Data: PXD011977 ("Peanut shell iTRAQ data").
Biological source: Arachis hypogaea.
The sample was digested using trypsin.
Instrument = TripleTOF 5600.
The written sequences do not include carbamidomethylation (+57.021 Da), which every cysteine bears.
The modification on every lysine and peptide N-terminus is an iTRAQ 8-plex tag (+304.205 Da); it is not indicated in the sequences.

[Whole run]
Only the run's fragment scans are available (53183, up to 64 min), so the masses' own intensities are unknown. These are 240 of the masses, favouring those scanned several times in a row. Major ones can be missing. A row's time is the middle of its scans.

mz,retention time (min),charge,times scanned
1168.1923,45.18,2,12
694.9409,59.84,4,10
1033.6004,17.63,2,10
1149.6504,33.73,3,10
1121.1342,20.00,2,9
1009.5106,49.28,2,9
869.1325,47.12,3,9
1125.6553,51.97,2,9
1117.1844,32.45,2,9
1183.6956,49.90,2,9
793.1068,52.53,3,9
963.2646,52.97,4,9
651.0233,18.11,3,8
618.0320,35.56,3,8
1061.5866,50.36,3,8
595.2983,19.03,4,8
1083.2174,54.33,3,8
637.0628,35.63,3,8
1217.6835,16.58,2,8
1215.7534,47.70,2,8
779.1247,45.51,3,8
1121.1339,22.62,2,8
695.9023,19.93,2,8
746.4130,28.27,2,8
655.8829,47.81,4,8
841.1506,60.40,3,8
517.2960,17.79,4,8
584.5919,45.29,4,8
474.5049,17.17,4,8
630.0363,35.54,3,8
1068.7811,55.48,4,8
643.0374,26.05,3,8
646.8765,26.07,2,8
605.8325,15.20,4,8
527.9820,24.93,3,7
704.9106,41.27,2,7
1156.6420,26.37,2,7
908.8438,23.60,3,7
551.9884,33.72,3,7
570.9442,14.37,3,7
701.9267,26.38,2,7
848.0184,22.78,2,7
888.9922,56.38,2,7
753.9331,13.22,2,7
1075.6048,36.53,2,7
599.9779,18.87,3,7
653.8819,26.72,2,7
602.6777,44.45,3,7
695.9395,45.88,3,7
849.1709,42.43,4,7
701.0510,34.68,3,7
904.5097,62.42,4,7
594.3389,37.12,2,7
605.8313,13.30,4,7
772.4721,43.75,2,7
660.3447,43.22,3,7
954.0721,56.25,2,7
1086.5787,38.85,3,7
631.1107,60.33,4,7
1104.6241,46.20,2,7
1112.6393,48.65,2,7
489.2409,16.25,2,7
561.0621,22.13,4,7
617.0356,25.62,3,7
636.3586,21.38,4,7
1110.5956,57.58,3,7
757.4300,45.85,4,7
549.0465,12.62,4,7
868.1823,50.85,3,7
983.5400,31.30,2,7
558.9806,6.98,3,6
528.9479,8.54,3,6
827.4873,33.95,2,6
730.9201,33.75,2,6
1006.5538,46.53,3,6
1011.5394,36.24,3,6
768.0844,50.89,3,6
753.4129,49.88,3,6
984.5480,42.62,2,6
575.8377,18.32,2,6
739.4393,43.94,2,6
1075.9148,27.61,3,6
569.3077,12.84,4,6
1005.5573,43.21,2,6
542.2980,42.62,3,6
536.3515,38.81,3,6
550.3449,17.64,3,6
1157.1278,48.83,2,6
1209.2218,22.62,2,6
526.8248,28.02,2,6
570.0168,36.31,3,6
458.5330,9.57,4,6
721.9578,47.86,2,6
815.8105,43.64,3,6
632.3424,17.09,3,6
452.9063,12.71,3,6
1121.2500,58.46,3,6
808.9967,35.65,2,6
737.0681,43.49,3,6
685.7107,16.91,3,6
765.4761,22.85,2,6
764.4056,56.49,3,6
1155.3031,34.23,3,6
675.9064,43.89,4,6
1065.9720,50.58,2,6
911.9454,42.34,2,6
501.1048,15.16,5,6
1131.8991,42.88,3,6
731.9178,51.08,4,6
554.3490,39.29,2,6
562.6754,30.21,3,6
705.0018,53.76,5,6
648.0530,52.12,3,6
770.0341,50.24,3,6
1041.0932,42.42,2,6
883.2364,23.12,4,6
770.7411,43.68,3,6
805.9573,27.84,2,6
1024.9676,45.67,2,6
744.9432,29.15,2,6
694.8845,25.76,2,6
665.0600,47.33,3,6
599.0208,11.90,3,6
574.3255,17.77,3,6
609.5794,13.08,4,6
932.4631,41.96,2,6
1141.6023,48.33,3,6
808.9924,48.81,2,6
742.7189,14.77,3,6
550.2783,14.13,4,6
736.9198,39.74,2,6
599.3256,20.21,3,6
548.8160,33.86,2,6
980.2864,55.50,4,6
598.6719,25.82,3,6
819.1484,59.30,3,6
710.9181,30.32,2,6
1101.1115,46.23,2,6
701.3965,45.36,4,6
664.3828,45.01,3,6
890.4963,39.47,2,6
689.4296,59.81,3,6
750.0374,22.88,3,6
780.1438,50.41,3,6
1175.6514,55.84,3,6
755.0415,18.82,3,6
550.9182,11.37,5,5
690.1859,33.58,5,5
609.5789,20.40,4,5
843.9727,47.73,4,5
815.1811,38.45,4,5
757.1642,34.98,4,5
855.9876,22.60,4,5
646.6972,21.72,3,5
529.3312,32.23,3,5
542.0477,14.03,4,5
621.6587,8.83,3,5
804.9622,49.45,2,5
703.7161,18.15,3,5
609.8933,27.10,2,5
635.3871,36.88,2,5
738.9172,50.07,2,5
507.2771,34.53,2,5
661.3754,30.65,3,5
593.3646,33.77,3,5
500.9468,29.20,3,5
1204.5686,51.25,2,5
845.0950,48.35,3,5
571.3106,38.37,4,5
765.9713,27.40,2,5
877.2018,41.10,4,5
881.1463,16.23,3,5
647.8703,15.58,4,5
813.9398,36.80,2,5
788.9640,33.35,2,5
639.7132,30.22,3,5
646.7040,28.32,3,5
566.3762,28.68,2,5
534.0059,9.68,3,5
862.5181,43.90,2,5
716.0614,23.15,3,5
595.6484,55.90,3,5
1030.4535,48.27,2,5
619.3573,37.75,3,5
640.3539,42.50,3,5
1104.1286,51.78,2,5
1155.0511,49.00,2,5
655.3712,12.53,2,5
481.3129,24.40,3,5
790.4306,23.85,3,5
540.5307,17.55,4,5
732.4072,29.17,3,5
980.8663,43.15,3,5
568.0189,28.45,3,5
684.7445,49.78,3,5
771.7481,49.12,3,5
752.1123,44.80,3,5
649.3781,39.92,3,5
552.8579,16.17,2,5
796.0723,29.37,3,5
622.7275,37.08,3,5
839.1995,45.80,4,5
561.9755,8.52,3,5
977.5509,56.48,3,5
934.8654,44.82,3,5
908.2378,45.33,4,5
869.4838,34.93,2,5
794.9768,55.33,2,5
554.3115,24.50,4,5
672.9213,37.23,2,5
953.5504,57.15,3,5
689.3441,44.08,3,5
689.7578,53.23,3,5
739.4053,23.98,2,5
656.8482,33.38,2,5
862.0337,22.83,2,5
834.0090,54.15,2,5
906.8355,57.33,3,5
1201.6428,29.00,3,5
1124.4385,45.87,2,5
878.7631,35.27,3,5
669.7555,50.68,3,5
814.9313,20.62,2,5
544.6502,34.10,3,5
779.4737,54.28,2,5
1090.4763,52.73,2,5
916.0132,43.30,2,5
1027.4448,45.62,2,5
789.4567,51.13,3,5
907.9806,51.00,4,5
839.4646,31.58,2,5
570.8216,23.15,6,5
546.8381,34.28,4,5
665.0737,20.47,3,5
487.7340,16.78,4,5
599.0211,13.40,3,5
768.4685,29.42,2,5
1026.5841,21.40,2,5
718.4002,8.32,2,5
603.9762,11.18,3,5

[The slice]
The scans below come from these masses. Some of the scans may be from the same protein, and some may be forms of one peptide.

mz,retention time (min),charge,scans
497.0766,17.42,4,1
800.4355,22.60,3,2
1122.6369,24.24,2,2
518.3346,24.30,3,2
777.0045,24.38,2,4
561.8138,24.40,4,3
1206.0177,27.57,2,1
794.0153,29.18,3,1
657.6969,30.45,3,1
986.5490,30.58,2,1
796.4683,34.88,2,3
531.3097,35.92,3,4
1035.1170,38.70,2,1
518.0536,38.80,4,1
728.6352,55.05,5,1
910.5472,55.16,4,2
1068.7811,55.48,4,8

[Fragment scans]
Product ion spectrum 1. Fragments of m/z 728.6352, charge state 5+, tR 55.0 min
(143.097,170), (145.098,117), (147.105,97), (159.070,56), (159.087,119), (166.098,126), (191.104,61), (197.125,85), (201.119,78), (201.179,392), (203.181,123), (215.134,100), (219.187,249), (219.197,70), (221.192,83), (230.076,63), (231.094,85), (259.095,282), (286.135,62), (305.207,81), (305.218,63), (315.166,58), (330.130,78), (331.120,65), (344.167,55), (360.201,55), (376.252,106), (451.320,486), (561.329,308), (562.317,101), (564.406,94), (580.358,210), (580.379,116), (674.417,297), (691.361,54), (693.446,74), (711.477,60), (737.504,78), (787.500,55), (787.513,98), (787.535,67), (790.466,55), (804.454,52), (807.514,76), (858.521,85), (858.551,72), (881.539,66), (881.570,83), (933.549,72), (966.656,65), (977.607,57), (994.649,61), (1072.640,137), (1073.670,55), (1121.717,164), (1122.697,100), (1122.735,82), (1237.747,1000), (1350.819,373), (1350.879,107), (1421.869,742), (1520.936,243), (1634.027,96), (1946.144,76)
Best hit: KSGLQDLAVLTGGDLITEELGLNLEK (99%)
From: Chaperonin CPN60-2 (Ahy_B09g098393, A0A444XRR8)
Peak annotations: int(GGD) = 230.076 | int(EE) = 259.095 | y1 = 451.320 | y2 = 580.358 | y3 = 693.446 | b1 = 737.504 | y4-NH3 = 790.466 | b2-NH3 = 807.514 | b3 = 881.570 | a4 = 966.656 | y6 = 977.607 | b4 = 994.649 | y7-NH3 = 1073.670 | b5 = 1122.697 | b6 = 1237.747 | b7 = 1350.819 | b8 = 1421.869 | b9 = 1520.936 | b10 = 1634.027 | b14-H2O = 1946.144

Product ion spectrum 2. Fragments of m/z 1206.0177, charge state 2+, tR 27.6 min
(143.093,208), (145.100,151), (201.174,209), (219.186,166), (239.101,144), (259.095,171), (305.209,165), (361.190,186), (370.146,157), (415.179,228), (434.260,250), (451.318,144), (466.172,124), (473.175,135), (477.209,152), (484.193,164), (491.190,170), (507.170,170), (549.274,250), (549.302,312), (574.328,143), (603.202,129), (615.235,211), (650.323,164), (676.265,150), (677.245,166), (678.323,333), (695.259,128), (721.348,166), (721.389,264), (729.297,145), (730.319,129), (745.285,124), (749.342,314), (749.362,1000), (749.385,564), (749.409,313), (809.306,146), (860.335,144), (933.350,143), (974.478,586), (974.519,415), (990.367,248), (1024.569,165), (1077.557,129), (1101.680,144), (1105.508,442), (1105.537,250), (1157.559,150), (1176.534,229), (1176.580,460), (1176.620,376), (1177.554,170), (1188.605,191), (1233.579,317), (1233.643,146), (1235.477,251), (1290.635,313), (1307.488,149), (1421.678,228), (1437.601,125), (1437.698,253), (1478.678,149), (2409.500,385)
Best hit: EDEAPQMAGGMGGM[Oxidation]GGMGGMGY (65%); else EDEAPQMAGGMGGMGGM[Oxidation]GGMGY (25%); else EDEAPQMAGGM[Oxidation]GGMGGMGGMGY (5%)
From: Chaperonin CPN60-2 (Ahy_B09g098393, A0A444XRR8)
Peak annotations for the first candidate: y2 = 239.101 | y3 = 370.146 | b1 = 434.260 | y5 = 484.193 | b2 = 549.274 | y6 = 615.235 | a3 = 650.323 | b3 = 678.323 | b4 = 749.362 | b6 = 974.478 | y11 = 990.367 | b7 = 1105.508 | b8 = 1176.534 | b9 = 1233.579 | b12 = 1478.678

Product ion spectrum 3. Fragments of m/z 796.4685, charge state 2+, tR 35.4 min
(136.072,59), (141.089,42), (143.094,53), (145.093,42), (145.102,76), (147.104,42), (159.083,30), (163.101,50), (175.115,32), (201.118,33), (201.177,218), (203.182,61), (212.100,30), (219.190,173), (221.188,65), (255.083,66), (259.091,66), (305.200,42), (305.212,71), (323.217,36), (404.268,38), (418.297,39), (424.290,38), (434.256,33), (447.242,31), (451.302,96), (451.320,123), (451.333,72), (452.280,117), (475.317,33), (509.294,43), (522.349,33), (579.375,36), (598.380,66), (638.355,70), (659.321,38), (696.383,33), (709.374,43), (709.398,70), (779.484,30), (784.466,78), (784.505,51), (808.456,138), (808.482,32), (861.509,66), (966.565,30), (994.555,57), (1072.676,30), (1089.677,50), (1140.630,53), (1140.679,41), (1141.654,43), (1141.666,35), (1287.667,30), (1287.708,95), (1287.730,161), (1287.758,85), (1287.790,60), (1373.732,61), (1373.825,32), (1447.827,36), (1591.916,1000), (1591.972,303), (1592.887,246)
Best hit: FGEAVWFK (90%)
From: Chlorophyll a-b binding protein, chloroplastic (Ahy_A05g021819, A0A445CYP2)
Peak annotations: tag ion = 305.212 | a1 = 424.290 | y1 = 451.320 | b1 = 452.280 | b2 = 509.294 | y2 = 598.380 | b3 = 638.355 | b4 = 709.374 | y3 = 784.466 | b5 = 808.456 | y7 = 1140.630

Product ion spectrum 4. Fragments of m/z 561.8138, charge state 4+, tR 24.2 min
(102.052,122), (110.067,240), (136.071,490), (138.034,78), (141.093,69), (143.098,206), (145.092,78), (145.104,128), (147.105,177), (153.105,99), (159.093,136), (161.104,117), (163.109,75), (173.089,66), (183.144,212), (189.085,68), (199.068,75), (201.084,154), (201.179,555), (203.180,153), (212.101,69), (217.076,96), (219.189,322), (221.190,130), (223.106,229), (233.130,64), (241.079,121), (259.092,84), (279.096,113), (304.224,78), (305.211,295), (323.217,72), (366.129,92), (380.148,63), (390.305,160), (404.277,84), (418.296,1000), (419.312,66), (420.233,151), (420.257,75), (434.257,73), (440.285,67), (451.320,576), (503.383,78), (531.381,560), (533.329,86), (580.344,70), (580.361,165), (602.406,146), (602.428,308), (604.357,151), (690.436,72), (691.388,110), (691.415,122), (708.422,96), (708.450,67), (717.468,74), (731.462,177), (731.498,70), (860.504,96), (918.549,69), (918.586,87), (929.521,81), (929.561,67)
Best hit: LIAEESYDTPIQEK (99%)
From: Protein SGT1 homolog (Ahy_B05g073887, A0A444YXB6)
Peak annotations: tag ion = 305.211 | int(SYD) = 366.129 | int(ESY) = 380.148 | a1 = 390.305 | b1 = 418.296 | y1 = 451.320 | a2 = 503.383 | b2 = 531.381 | y2 = 580.361 | b3 = 602.428 | y3-NH3 = 691.388 | y3 = 708.422 | b4 = 731.462 | b5 = 860.504 | y5 = 918.549 | b6-H2O = 929.521

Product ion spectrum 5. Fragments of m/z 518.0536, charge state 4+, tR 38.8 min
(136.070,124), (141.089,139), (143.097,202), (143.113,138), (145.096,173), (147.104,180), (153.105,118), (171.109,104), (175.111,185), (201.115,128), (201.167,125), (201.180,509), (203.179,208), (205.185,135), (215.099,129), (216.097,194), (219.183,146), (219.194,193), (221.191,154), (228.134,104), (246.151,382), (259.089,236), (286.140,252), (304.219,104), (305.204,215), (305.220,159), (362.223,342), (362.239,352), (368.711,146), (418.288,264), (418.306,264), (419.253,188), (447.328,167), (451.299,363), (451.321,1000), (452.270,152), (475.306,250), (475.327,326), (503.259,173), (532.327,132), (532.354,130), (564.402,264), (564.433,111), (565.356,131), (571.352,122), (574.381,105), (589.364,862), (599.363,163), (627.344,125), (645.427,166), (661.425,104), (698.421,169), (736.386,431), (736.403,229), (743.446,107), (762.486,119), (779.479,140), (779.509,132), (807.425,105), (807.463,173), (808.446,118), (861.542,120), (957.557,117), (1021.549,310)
Best hit: GINM[Oxidation]AVDAVVTNLK (99%)
From: Chaperonin CPN60-2 (Ahy_B09g098393, A0A444XRR8)
Peak annotations: int(AVD) = 286.140 | b1 = 362.239 | a2 = 447.328 | y1 = 451.321 | b2 = 475.327 | y2 = 564.402 | b3-H2O = 571.352 | b3 = 589.364 | y3-NH3 = 661.425 | b4 = 736.403 | b5-CH4SO = 743.446 | y4-NH3 = 762.486 | y4 = 779.479 | b5 = 807.425 | y5-NH3 = 861.542 | b7 = 1021.549

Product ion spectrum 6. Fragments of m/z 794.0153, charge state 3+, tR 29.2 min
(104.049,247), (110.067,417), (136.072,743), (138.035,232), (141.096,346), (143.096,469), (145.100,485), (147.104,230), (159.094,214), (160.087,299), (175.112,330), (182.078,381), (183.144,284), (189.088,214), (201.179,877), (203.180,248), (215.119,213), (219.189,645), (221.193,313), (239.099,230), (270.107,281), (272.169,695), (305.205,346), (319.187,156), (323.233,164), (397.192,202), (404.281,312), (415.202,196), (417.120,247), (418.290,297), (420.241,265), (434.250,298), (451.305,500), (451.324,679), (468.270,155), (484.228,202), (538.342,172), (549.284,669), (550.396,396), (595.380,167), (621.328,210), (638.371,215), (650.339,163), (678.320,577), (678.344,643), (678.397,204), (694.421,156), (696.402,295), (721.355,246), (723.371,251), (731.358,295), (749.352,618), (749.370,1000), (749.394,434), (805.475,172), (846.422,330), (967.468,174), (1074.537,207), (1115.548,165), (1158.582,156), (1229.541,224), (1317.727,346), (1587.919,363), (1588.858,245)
Best hit: EDEAPPM[Oxidation]AGGMGGMGGMGGMGY (40%); else EDEAPPMAGGM[Oxidation]GGMGGMGGMGY (15%); else EDEAPPMAGGMGGM[Oxidation]GGMGGMGY (10%); else EDEAPPMAGGMGGMGGM[Oxidation]GGMGY (10%)
From: a variant or close relative of Chaperonin CPN60-2 (Ahy_B09g098393, A0A444XRR8), if the peptide is right
Peak annotations for the first candidate: immonium M = 104.049 | immonium Y = 136.072 | y1 = 182.078 | y2 = 239.099 | b1 = 434.250 | b2 = 549.284 | a3 = 650.339 | b3 = 678.320 | b4-H2O = 731.358 | b4 = 749.370 | b5 = 846.422

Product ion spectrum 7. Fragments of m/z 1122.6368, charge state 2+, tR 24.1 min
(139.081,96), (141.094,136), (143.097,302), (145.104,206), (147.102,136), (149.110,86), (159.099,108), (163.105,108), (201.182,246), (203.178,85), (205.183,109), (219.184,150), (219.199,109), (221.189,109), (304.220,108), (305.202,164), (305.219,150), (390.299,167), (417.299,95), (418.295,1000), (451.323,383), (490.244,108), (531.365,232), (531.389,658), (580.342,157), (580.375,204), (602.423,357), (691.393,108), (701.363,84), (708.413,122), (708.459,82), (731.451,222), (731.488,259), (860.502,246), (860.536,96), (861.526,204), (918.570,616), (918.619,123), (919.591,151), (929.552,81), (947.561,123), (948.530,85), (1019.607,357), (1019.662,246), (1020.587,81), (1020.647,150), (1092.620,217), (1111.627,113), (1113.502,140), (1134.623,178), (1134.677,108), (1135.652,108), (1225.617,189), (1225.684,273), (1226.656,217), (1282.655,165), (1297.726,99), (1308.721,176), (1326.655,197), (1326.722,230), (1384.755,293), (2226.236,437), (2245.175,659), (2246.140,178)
Same neutral mass as scan 4, in a different charge state and at about the same time. The peaks in common include that scan's b1, b2, b3, b4, b5, y1, y3 and y5.
Best hit: LIAEESYDTPIQEK (99%)
From: Protein SGT1 homolog (Ahy_B05g073887, A0A444YXB6)
Peak annotations: a1 = 390.299 | b1 = 418.295 | y1 = 451.323 | b2 = 531.389 | b3 = 602.423 | y3-NH3 = 691.393 | y3 = 708.413 | b4 = 731.451 | b5 = 860.502 | y5 = 918.570 | y6 = 1019.607 | y7 = 1134.623 | b8 = 1225.617 | b9 = 1326.655

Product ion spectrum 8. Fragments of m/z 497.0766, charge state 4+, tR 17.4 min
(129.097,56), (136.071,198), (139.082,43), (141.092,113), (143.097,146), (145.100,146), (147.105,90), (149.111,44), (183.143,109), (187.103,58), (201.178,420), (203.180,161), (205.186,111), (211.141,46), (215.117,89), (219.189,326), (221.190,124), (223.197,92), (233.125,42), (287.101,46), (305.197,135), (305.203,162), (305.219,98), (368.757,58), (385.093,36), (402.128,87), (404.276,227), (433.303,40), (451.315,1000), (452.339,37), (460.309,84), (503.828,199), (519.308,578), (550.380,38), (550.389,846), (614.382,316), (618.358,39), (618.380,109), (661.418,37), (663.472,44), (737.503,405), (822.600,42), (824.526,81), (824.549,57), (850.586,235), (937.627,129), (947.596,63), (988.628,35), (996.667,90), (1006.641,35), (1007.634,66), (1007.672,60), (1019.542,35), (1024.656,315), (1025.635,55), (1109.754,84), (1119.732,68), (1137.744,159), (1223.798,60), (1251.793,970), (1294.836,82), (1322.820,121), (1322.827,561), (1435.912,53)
Best hit: KISSINAIVK (99%)
From: Chaperonin CPN60-2 (Ahy_B09g098393, A0A444XRR8)
Peak annotations: y1 = 451.315 | b3-H2O^2 = 460.309 | b4-H2O^2 = 503.828 | y2 = 550.389 | y3 = 663.472 | b1 = 737.503 | a2 = 822.600 | b2 = 850.586 | b3 = 937.627 | a4 = 996.667 | b4-H2O = 1006.641 | b4-NH3 = 1007.634 | b4 = 1024.656 | a5 = 1109.754 | b5-H2O = 1119.732 | b5 = 1137.744 | a6 = 1223.798 | b6 = 1251.793 | a7 = 1294.836 | b7 = 1322.827 | b8 = 1435.912

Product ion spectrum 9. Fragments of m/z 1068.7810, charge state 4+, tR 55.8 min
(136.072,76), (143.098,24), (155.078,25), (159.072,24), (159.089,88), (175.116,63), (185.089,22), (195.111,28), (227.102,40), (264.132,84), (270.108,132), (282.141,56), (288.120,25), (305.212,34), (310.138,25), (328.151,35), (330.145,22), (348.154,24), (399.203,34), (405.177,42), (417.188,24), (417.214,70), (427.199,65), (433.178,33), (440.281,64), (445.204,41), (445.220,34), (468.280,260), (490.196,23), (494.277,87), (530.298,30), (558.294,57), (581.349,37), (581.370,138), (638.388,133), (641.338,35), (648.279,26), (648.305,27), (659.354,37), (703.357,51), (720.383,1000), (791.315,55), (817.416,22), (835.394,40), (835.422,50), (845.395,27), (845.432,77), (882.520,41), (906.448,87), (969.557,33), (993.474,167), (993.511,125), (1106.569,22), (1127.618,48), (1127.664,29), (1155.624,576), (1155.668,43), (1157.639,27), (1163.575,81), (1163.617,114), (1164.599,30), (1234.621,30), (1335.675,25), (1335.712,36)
Best hit: YLGPFSGEPPSYLTGEFPGDYGWDTAGLSADPETFAR (90%)
From: Chlorophyll a-b binding protein, chloroplastic (Ahy_A05g021819, A0A445CYP2)
Peak annotations: immonium W = 159.089 | y1 = 175.116 | int(TGE) = 288.120 | int(PET) = 328.151 | int(PGDY) = 433.178 | a1 = 440.281 | y8-NH3^2 = 445.204 | b1 = 468.280 | int(PGDYG) = 490.196 | y4 = 494.277 | int(PPSYL) = 558.294 | b2 = 581.370 | b3 = 638.388 | y6-NH3 = 703.357 | y6 = 720.383 | y7 = 835.394 | b5 = 882.520 | y8 = 906.448 | b6 = 969.557 | y9 = 993.474 | y10 = 1106.569 | a8 = 1127.618 | b8 = 1155.624 | y11 = 1163.575 | y12 = 1234.621 | y13 = 1335.675

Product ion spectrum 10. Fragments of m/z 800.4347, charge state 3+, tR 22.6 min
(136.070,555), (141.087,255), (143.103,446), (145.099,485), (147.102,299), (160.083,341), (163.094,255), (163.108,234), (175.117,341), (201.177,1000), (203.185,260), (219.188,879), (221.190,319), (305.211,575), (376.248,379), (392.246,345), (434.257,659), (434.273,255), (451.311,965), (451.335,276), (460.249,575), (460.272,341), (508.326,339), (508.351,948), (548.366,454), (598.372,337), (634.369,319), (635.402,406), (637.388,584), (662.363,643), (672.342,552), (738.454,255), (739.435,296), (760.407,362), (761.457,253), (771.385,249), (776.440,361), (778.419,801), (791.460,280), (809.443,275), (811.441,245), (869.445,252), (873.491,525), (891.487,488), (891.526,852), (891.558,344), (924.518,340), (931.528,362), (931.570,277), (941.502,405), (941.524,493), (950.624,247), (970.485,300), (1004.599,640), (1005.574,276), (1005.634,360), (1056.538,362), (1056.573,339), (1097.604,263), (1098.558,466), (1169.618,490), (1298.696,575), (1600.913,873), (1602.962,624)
Best hit: SLEGSLLNGSAAADATEGK (90%)
From: YTH domain-containing family protein (Ahy_A06g029265, A0A445CSR0)
Peak annotations: tag ion = 305.211 | b1 = 392.246 | y1 = 451.311 | b3 = 634.369 | y3 = 637.388 | b5-H2O = 760.407 | b5 = 778.419 | y5-H2O = 791.460 | y14^2 = 811.441 | b6-H2O = 873.491 | b6 = 891.526 | b7 = 1004.599

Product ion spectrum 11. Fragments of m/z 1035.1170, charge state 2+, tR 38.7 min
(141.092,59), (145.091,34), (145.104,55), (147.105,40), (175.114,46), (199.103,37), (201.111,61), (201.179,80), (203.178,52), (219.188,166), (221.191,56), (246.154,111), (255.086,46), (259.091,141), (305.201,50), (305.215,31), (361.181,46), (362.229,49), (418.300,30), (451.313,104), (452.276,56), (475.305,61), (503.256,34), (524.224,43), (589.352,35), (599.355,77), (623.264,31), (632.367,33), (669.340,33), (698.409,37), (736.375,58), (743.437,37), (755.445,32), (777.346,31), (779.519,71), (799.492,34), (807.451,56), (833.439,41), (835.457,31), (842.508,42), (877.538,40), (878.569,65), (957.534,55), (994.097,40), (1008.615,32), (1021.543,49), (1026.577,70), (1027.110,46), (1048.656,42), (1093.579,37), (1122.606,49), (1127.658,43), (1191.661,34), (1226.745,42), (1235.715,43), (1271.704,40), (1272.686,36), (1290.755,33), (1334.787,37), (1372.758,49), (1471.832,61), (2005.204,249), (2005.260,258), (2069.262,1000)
The same neutral mass as scan 5, at another charge and at about the same time. The peaks in common include that scan's b1, b3, b7 and y1.
Best hit: GINM[Oxidation]AVDAVVTNLK (90%)
From: Chaperonin CPN60-2 (Ahy_B09g098393, A0A444XRR8)
Peak annotations: b1 = 362.229 | y1 = 451.313 | b2 = 475.305 | b3 = 589.352 | b4 = 736.375 | y5 = 878.569 | b7 = 1021.543 | precursor-NH3^2 = 1026.577 | y7 = 1048.656 | b10-H2O = 1272.686

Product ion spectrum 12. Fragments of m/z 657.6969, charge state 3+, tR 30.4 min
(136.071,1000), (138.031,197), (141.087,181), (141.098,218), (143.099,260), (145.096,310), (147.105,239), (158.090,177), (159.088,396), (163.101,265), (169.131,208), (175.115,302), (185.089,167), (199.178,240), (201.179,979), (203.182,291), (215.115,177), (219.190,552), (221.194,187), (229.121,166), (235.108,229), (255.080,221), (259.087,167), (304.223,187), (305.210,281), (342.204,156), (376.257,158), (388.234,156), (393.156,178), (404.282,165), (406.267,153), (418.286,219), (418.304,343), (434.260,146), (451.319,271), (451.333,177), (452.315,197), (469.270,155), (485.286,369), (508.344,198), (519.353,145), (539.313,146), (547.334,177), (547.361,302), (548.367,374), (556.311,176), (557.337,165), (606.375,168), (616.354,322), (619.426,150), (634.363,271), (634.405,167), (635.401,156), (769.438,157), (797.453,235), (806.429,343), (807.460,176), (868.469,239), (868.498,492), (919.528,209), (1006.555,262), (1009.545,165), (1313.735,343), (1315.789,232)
Best hit: IESYAPSLSYAPVGGR (99%)
From: Protein FLUORESCENT IN BLUE LIGHT (DS421_19g643600, A0A6B9V615)
Peak annotations: y1-NH3 = 158.090 | y2-NH3 = 215.115 | y4 = 388.234 | b1 = 418.304 | y5 = 485.286 | a2 = 519.353 | b2 = 547.334 | y6 = 556.311 | a3 = 606.375 | b3-H2O = 616.354 | b3 = 634.363 | y8 = 806.429 | b5 = 868.469

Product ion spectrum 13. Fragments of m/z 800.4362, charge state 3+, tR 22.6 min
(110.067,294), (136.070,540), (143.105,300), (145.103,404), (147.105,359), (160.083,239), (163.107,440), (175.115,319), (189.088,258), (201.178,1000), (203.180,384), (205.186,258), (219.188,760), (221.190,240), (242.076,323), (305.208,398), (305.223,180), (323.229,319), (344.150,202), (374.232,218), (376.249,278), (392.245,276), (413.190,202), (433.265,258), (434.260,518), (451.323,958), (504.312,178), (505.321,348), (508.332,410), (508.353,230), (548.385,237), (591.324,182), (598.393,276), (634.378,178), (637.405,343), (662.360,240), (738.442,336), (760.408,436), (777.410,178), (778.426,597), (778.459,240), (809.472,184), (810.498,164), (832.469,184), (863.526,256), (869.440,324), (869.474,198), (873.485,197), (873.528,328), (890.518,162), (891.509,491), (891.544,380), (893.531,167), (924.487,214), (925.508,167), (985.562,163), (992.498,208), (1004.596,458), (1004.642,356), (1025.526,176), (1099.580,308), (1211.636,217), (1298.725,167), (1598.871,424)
Same precursor as scan 10 and at about the same time. Recurring here: scan 10's b1, b3, b5, b6 and b7.
Best hit: SLEGSLLNGSAAADATEGK (99%)
From: YTH domain-containing family protein (Ahy_A06g029265, A0A445CSR0)
Peak annotations: b1 = 392.245 | y1 = 451.323 | b2 = 505.321 | y2 = 508.332 | b3 = 634.378 | y4 = 738.442 | b5-H2O = 760.408 | b5 = 778.426 | y5 = 809.472 | b6-H2O = 873.485 | b6 = 891.509 | y6 = 924.487 | b7 = 1004.596

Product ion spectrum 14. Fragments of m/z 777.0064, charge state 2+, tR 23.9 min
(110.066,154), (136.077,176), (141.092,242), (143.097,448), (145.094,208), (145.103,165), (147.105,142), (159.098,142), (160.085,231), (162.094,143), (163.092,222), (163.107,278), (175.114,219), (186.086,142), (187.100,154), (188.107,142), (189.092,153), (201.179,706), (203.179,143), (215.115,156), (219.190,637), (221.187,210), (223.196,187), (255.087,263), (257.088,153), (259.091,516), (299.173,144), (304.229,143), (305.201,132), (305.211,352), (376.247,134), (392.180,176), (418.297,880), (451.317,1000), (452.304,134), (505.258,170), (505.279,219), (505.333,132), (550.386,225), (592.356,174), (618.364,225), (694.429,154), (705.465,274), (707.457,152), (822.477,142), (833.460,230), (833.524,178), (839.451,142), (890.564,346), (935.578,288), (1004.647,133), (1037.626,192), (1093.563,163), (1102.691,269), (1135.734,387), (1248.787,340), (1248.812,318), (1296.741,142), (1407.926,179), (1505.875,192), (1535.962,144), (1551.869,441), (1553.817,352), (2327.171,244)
Compared with scan 8, the neutral mass is about 432.28 Da lighter. Shared peaks include scan 8's y1 and y2. Moved by the same mass: that scan's b2 to 418.297 (b1 here).
Best hit: ISSINAIVK (98%)
From: Chaperonin CPN60-2 (Ahy_B09g098393, A0A444XRR8)
Peak annotations: tag ion = 305.211 | b1 = 418.297 | y1 = 451.317 | b2 = 505.333 | y2 = 550.386 | b3 = 592.356 | b8 = 1102.691

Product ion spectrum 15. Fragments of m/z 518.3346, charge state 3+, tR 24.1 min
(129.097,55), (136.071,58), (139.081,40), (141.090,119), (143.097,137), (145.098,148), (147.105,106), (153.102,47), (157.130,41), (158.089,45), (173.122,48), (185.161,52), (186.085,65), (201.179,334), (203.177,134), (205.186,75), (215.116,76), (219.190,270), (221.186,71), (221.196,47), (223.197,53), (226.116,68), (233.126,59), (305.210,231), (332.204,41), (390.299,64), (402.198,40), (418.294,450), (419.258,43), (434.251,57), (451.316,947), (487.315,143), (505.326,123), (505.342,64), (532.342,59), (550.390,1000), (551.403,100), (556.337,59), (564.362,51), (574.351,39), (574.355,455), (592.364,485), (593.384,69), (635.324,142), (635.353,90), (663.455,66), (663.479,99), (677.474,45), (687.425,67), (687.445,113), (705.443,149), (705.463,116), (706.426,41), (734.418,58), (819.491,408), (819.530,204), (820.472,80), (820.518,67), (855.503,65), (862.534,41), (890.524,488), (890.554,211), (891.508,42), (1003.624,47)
Same neutral mass as scan 14, in a different charge state and at about the same time. The peaks in common include scan 14's b1, b2, b3, y1 and y2.
Best hit: ISSINAIVK (98%)
From: Chaperonin CPN60-2 (Ahy_B09g098393, A0A444XRR8)
Peak annotations: a1 = 390.299 | int(SSIN) = 402.198 | b1 = 418.294 | y1 = 451.316 | b2-H2O = 487.315 | b2 = 505.326 | y2 = 550.390 | a3 = 564.362 | b3-H2O = 574.351 | b3 = 592.364 | y3 = 663.479 | b4-H2O = 687.425 | b4 = 705.443 | b5 = 819.491 | a6 = 862.534 | b6 = 890.524 | b7 = 1003.624

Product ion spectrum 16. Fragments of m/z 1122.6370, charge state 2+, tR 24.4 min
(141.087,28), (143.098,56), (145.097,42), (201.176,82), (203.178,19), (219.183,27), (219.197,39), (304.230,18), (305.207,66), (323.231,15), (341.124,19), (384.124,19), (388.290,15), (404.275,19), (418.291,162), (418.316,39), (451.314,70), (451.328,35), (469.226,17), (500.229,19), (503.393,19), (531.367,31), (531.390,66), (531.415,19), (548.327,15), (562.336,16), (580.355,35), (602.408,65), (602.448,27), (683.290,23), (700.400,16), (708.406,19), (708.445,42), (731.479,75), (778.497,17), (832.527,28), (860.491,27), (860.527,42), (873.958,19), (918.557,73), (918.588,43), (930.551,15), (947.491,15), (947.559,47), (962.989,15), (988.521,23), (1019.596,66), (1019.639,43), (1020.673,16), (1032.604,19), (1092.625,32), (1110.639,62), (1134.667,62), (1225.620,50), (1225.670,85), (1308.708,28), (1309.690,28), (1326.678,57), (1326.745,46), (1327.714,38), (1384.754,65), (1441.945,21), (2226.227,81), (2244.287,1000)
The same precursor as scan 7 and at about the same time. Recurring here: scan 7's b3, b5, b8, b9, y1, y3, y5 and y6.
Best hit: LIAEESYDTPIQEK (99%)
From: Protein SGT1 homolog (Ahy_B05g073887, A0A444YXB6)
Peak annotations: tag ion = 305.207 | b1 = 418.291 | y1 = 451.314 | a2 = 503.393 | b2 = 531.390 | y2-H2O = 562.336 | y2 = 580.355 | b3 = 602.408 | y3 = 708.406 | b5 = 860.491 | y5 = 918.557 | y6 = 1019.596 | b8 = 1225.620 | b9 = 1326.678

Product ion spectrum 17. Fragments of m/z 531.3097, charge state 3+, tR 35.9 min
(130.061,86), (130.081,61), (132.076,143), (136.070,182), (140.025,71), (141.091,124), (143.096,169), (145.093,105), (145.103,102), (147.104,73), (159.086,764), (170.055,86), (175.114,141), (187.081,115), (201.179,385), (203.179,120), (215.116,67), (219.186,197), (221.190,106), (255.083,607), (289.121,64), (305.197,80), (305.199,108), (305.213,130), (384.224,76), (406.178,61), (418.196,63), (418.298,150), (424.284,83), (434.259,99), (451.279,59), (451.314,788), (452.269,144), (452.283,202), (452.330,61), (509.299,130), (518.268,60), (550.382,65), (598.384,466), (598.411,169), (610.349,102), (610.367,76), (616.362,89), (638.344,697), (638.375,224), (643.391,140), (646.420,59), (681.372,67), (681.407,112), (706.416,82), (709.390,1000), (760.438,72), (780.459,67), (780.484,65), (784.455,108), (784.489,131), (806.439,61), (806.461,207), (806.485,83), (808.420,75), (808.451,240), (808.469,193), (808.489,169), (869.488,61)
Same neutral mass as scan 3, in a different charge state. Recurring here: that scan's b1, b2, b3, b4, b5, y1, y2 and y3.
Best hit: FGEAVWFK (99%)
From: Chlorophyll a-b binding protein, chloroplastic (Ahy_A05g021819, A0A445CYP2)
Peak annotations: tag ion = 305.213 | y3-NH3^2 = 384.224 | a1 = 424.284 | y1 = 451.314 | b1 = 452.283 | b2 = 509.299 | y2 = 598.384 | a3 = 610.349 | b3 = 638.344 | b4 = 709.390 | a5 = 780.459 | y3 = 784.455 | b5 = 808.451

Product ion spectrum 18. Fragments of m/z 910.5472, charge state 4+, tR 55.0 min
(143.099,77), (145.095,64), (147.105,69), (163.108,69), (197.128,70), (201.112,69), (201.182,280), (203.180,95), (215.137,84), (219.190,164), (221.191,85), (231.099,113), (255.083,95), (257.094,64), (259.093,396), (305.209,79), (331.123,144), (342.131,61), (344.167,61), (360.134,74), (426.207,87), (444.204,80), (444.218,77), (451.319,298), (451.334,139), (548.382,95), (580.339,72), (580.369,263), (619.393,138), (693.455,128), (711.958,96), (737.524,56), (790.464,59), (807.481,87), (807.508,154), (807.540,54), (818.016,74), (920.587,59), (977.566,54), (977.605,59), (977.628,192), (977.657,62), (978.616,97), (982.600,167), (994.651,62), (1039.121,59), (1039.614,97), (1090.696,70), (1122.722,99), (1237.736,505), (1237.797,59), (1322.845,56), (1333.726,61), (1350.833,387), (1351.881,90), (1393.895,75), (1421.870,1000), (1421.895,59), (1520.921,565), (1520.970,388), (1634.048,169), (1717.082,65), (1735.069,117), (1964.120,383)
Same neutral mass as scan 1, at another charge and at about the same time. Shared peaks include scan 1's b7, b8, b9, b10, y1, y2, y3 and y6.
Best hit: KSGLQDLAVLTGGDLITEELGLNLEK (99%)
From: Chaperonin CPN60-2 (Ahy_B09g098393, A0A444XRR8)
Peak annotations: int(TE) = 231.099 | int(EE) = 259.093 | y1 = 451.319 | y2 = 580.369 | y3 = 693.455 | b1 = 737.524 | y4-NH3 = 790.464 | y4 = 807.481 | b2-NH3 = 807.508 | y5 = 920.587 | y6 = 977.605 | b4-NH3 = 977.628 | b4 = 994.651 | b15^2 = 1039.121 | b15^2 iso1 = 1039.614 | y7 = 1090.696 | b5 = 1122.722 | b6 = 1237.736 | a7 = 1322.845 | b7 = 1350.833 | b8 = 1421.870 | b9 = 1520.921 | b10 = 1634.048 | b11-H2O = 1717.082 | b11 = 1735.069 | b14 = 1964.120

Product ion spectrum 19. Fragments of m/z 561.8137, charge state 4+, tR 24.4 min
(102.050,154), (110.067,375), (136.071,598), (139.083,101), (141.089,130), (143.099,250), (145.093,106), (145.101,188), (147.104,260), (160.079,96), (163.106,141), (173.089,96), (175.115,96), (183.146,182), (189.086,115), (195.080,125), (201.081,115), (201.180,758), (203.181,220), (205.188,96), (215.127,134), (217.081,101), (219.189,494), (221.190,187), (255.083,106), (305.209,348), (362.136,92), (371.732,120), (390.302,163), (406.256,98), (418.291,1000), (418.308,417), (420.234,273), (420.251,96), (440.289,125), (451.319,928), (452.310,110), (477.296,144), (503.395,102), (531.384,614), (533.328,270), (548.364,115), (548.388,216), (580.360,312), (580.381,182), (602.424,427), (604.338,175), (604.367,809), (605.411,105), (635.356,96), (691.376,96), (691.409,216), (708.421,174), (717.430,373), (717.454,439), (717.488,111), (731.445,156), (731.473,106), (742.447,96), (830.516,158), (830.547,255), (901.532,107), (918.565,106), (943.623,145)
Same precursor as scan 4 and at about the same time. Shared peaks include scan 4's b1, b2, b3, b4, y1, y2, y3 and y5.
Best hit: LIAEESYDTPIQEK (99%)
From: Protein SGT1 homolog (Ahy_B05g073887, A0A444YXB6)
Peak annotations: a1 = 390.302 | b1 = 418.291 | y1 = 451.319 | a2 = 503.395 | b2 = 531.384 | y2 = 580.360 | b3 = 602.424 | y3 = 708.421 | b4 = 731.473 | y5-NH3 = 901.532 | y5 = 918.565

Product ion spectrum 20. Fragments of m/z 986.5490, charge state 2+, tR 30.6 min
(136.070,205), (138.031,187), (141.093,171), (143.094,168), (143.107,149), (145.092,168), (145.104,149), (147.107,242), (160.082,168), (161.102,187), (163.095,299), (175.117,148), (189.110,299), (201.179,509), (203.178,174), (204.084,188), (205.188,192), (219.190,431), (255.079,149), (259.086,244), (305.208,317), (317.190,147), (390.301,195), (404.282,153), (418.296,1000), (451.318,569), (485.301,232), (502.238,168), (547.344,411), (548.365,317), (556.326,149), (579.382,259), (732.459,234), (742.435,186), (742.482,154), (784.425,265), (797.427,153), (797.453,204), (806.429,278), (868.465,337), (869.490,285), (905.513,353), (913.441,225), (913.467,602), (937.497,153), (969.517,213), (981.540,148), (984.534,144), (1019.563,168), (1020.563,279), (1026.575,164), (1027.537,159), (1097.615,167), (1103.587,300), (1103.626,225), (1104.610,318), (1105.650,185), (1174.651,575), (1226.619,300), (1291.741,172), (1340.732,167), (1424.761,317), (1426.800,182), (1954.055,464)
Best hit: IESYAPSLSYAPVGGR as its M+1 isotope (70%)
From: Protein FLUORESCENT IN BLUE LIGHT (DS421_19g643600, A0A6B9V615), if the peptide is right
Peak annotations: y1 = 175.117 | a1 = 390.301 | b1 = 418.296 | b2 = 547.344 | y6 = 556.326 | b4 = 797.427 | y8 = 806.429 | b5 = 868.465 | y11 = 1103.587

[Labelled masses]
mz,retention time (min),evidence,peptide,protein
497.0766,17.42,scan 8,KISSINAIVK,Chaperonin CPN60-2 (A0A444XRR8)
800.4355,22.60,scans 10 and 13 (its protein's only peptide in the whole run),SLEGSLLNGSAAADATEGK,YTH domain-containing family protein (A0A445CSR0) (rests on one peptide)
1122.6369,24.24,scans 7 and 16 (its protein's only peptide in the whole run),LIAEESYDTPIQEK,Protein SGT1 homolog (A0A444YXB6) (rests on one peptide)
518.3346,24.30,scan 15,ISSINAIVK,Chaperonin CPN60-2 (A0A444XRR8)
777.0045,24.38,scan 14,ISSINAIVK,Chaperonin CPN60-2 (A0A444XRR8)
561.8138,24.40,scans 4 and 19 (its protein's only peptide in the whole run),LIAEESYDTPIQEK,Protein SGT1 homolog (A0A444YXB6) (rests on one peptide)
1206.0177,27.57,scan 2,EDEAPQMAGGMGGM[Oxidation]GGMGGMGY (site uncertain),Chaperonin CPN60-2 (A0A444XRR8)
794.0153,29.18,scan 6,EDEAPPM[Oxidation]AGGMGGMGGMGGMGY (only a guess),"a variant or close relative of Chaperonin CPN60-2 (A0A444XRR8), if the peptide is right"
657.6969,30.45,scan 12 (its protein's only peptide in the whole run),IESYAPSLSYAPVGGR,Protein FLUORESCENT IN BLUE LIGHT (A0A6B9V615) (rests on one peptide)
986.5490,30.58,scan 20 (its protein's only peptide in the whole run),IESYAPSLSYAPVGGR as its M+1 isotope (uncertain),"Protein FLUORESCENT IN BLUE LIGHT (A0A6B9V615), if the peptide is right (rests on one peptide)"
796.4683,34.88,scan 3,FGEAVWFK,"Chlorophyll a-b binding protein, chloroplastic (A0A445CYP2)"
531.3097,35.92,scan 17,FGEAVWFK,"Chlorophyll a-b binding protein, chloroplastic (A0A445CYP2)"
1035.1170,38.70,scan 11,GINM[Oxidation]AVDAVVTNLK,Chaperonin CPN60-2 (A0A444XRR8)
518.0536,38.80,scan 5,GINM[Oxidation]AVDAVVTNLK,Chaperonin CPN60-2 (A0A444XRR8)
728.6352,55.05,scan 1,KSGLQDLAVLTGGDLITEELGLNLEK,Chaperonin CPN60-2 (A0A444XRR8)
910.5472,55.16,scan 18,KSGLQDLAVLTGGDLITEELGLNLEK,Chaperonin CPN60-2 (A0A444XRR8)
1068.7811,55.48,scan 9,YLGPFSGEPPSYLTGEFPGDYGWDTAGLSADPETFAR,"Chlorophyll a-b binding protein, chloroplastic (A0A445CYP2)"

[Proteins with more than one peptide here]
- Scans 1, 2, 5, 8, 11, 14, 15 and 18: 5 peptides of Chaperonin CPN60-2 (Ahy_B09g098393, A0A444XRR8). These scans cover residues 150-163, 257-266, 317-342 and 559-580 of its 580 residues. Scan 6 may belong here too.
- Scans 3, 9 and 17: 2 peptides of Chlorophyll a-b binding protein, chloroplastic (Ahy_A05g021819, A0A445CYP2). These scans cover residues 56-92 and 124-131 of its 264 residues.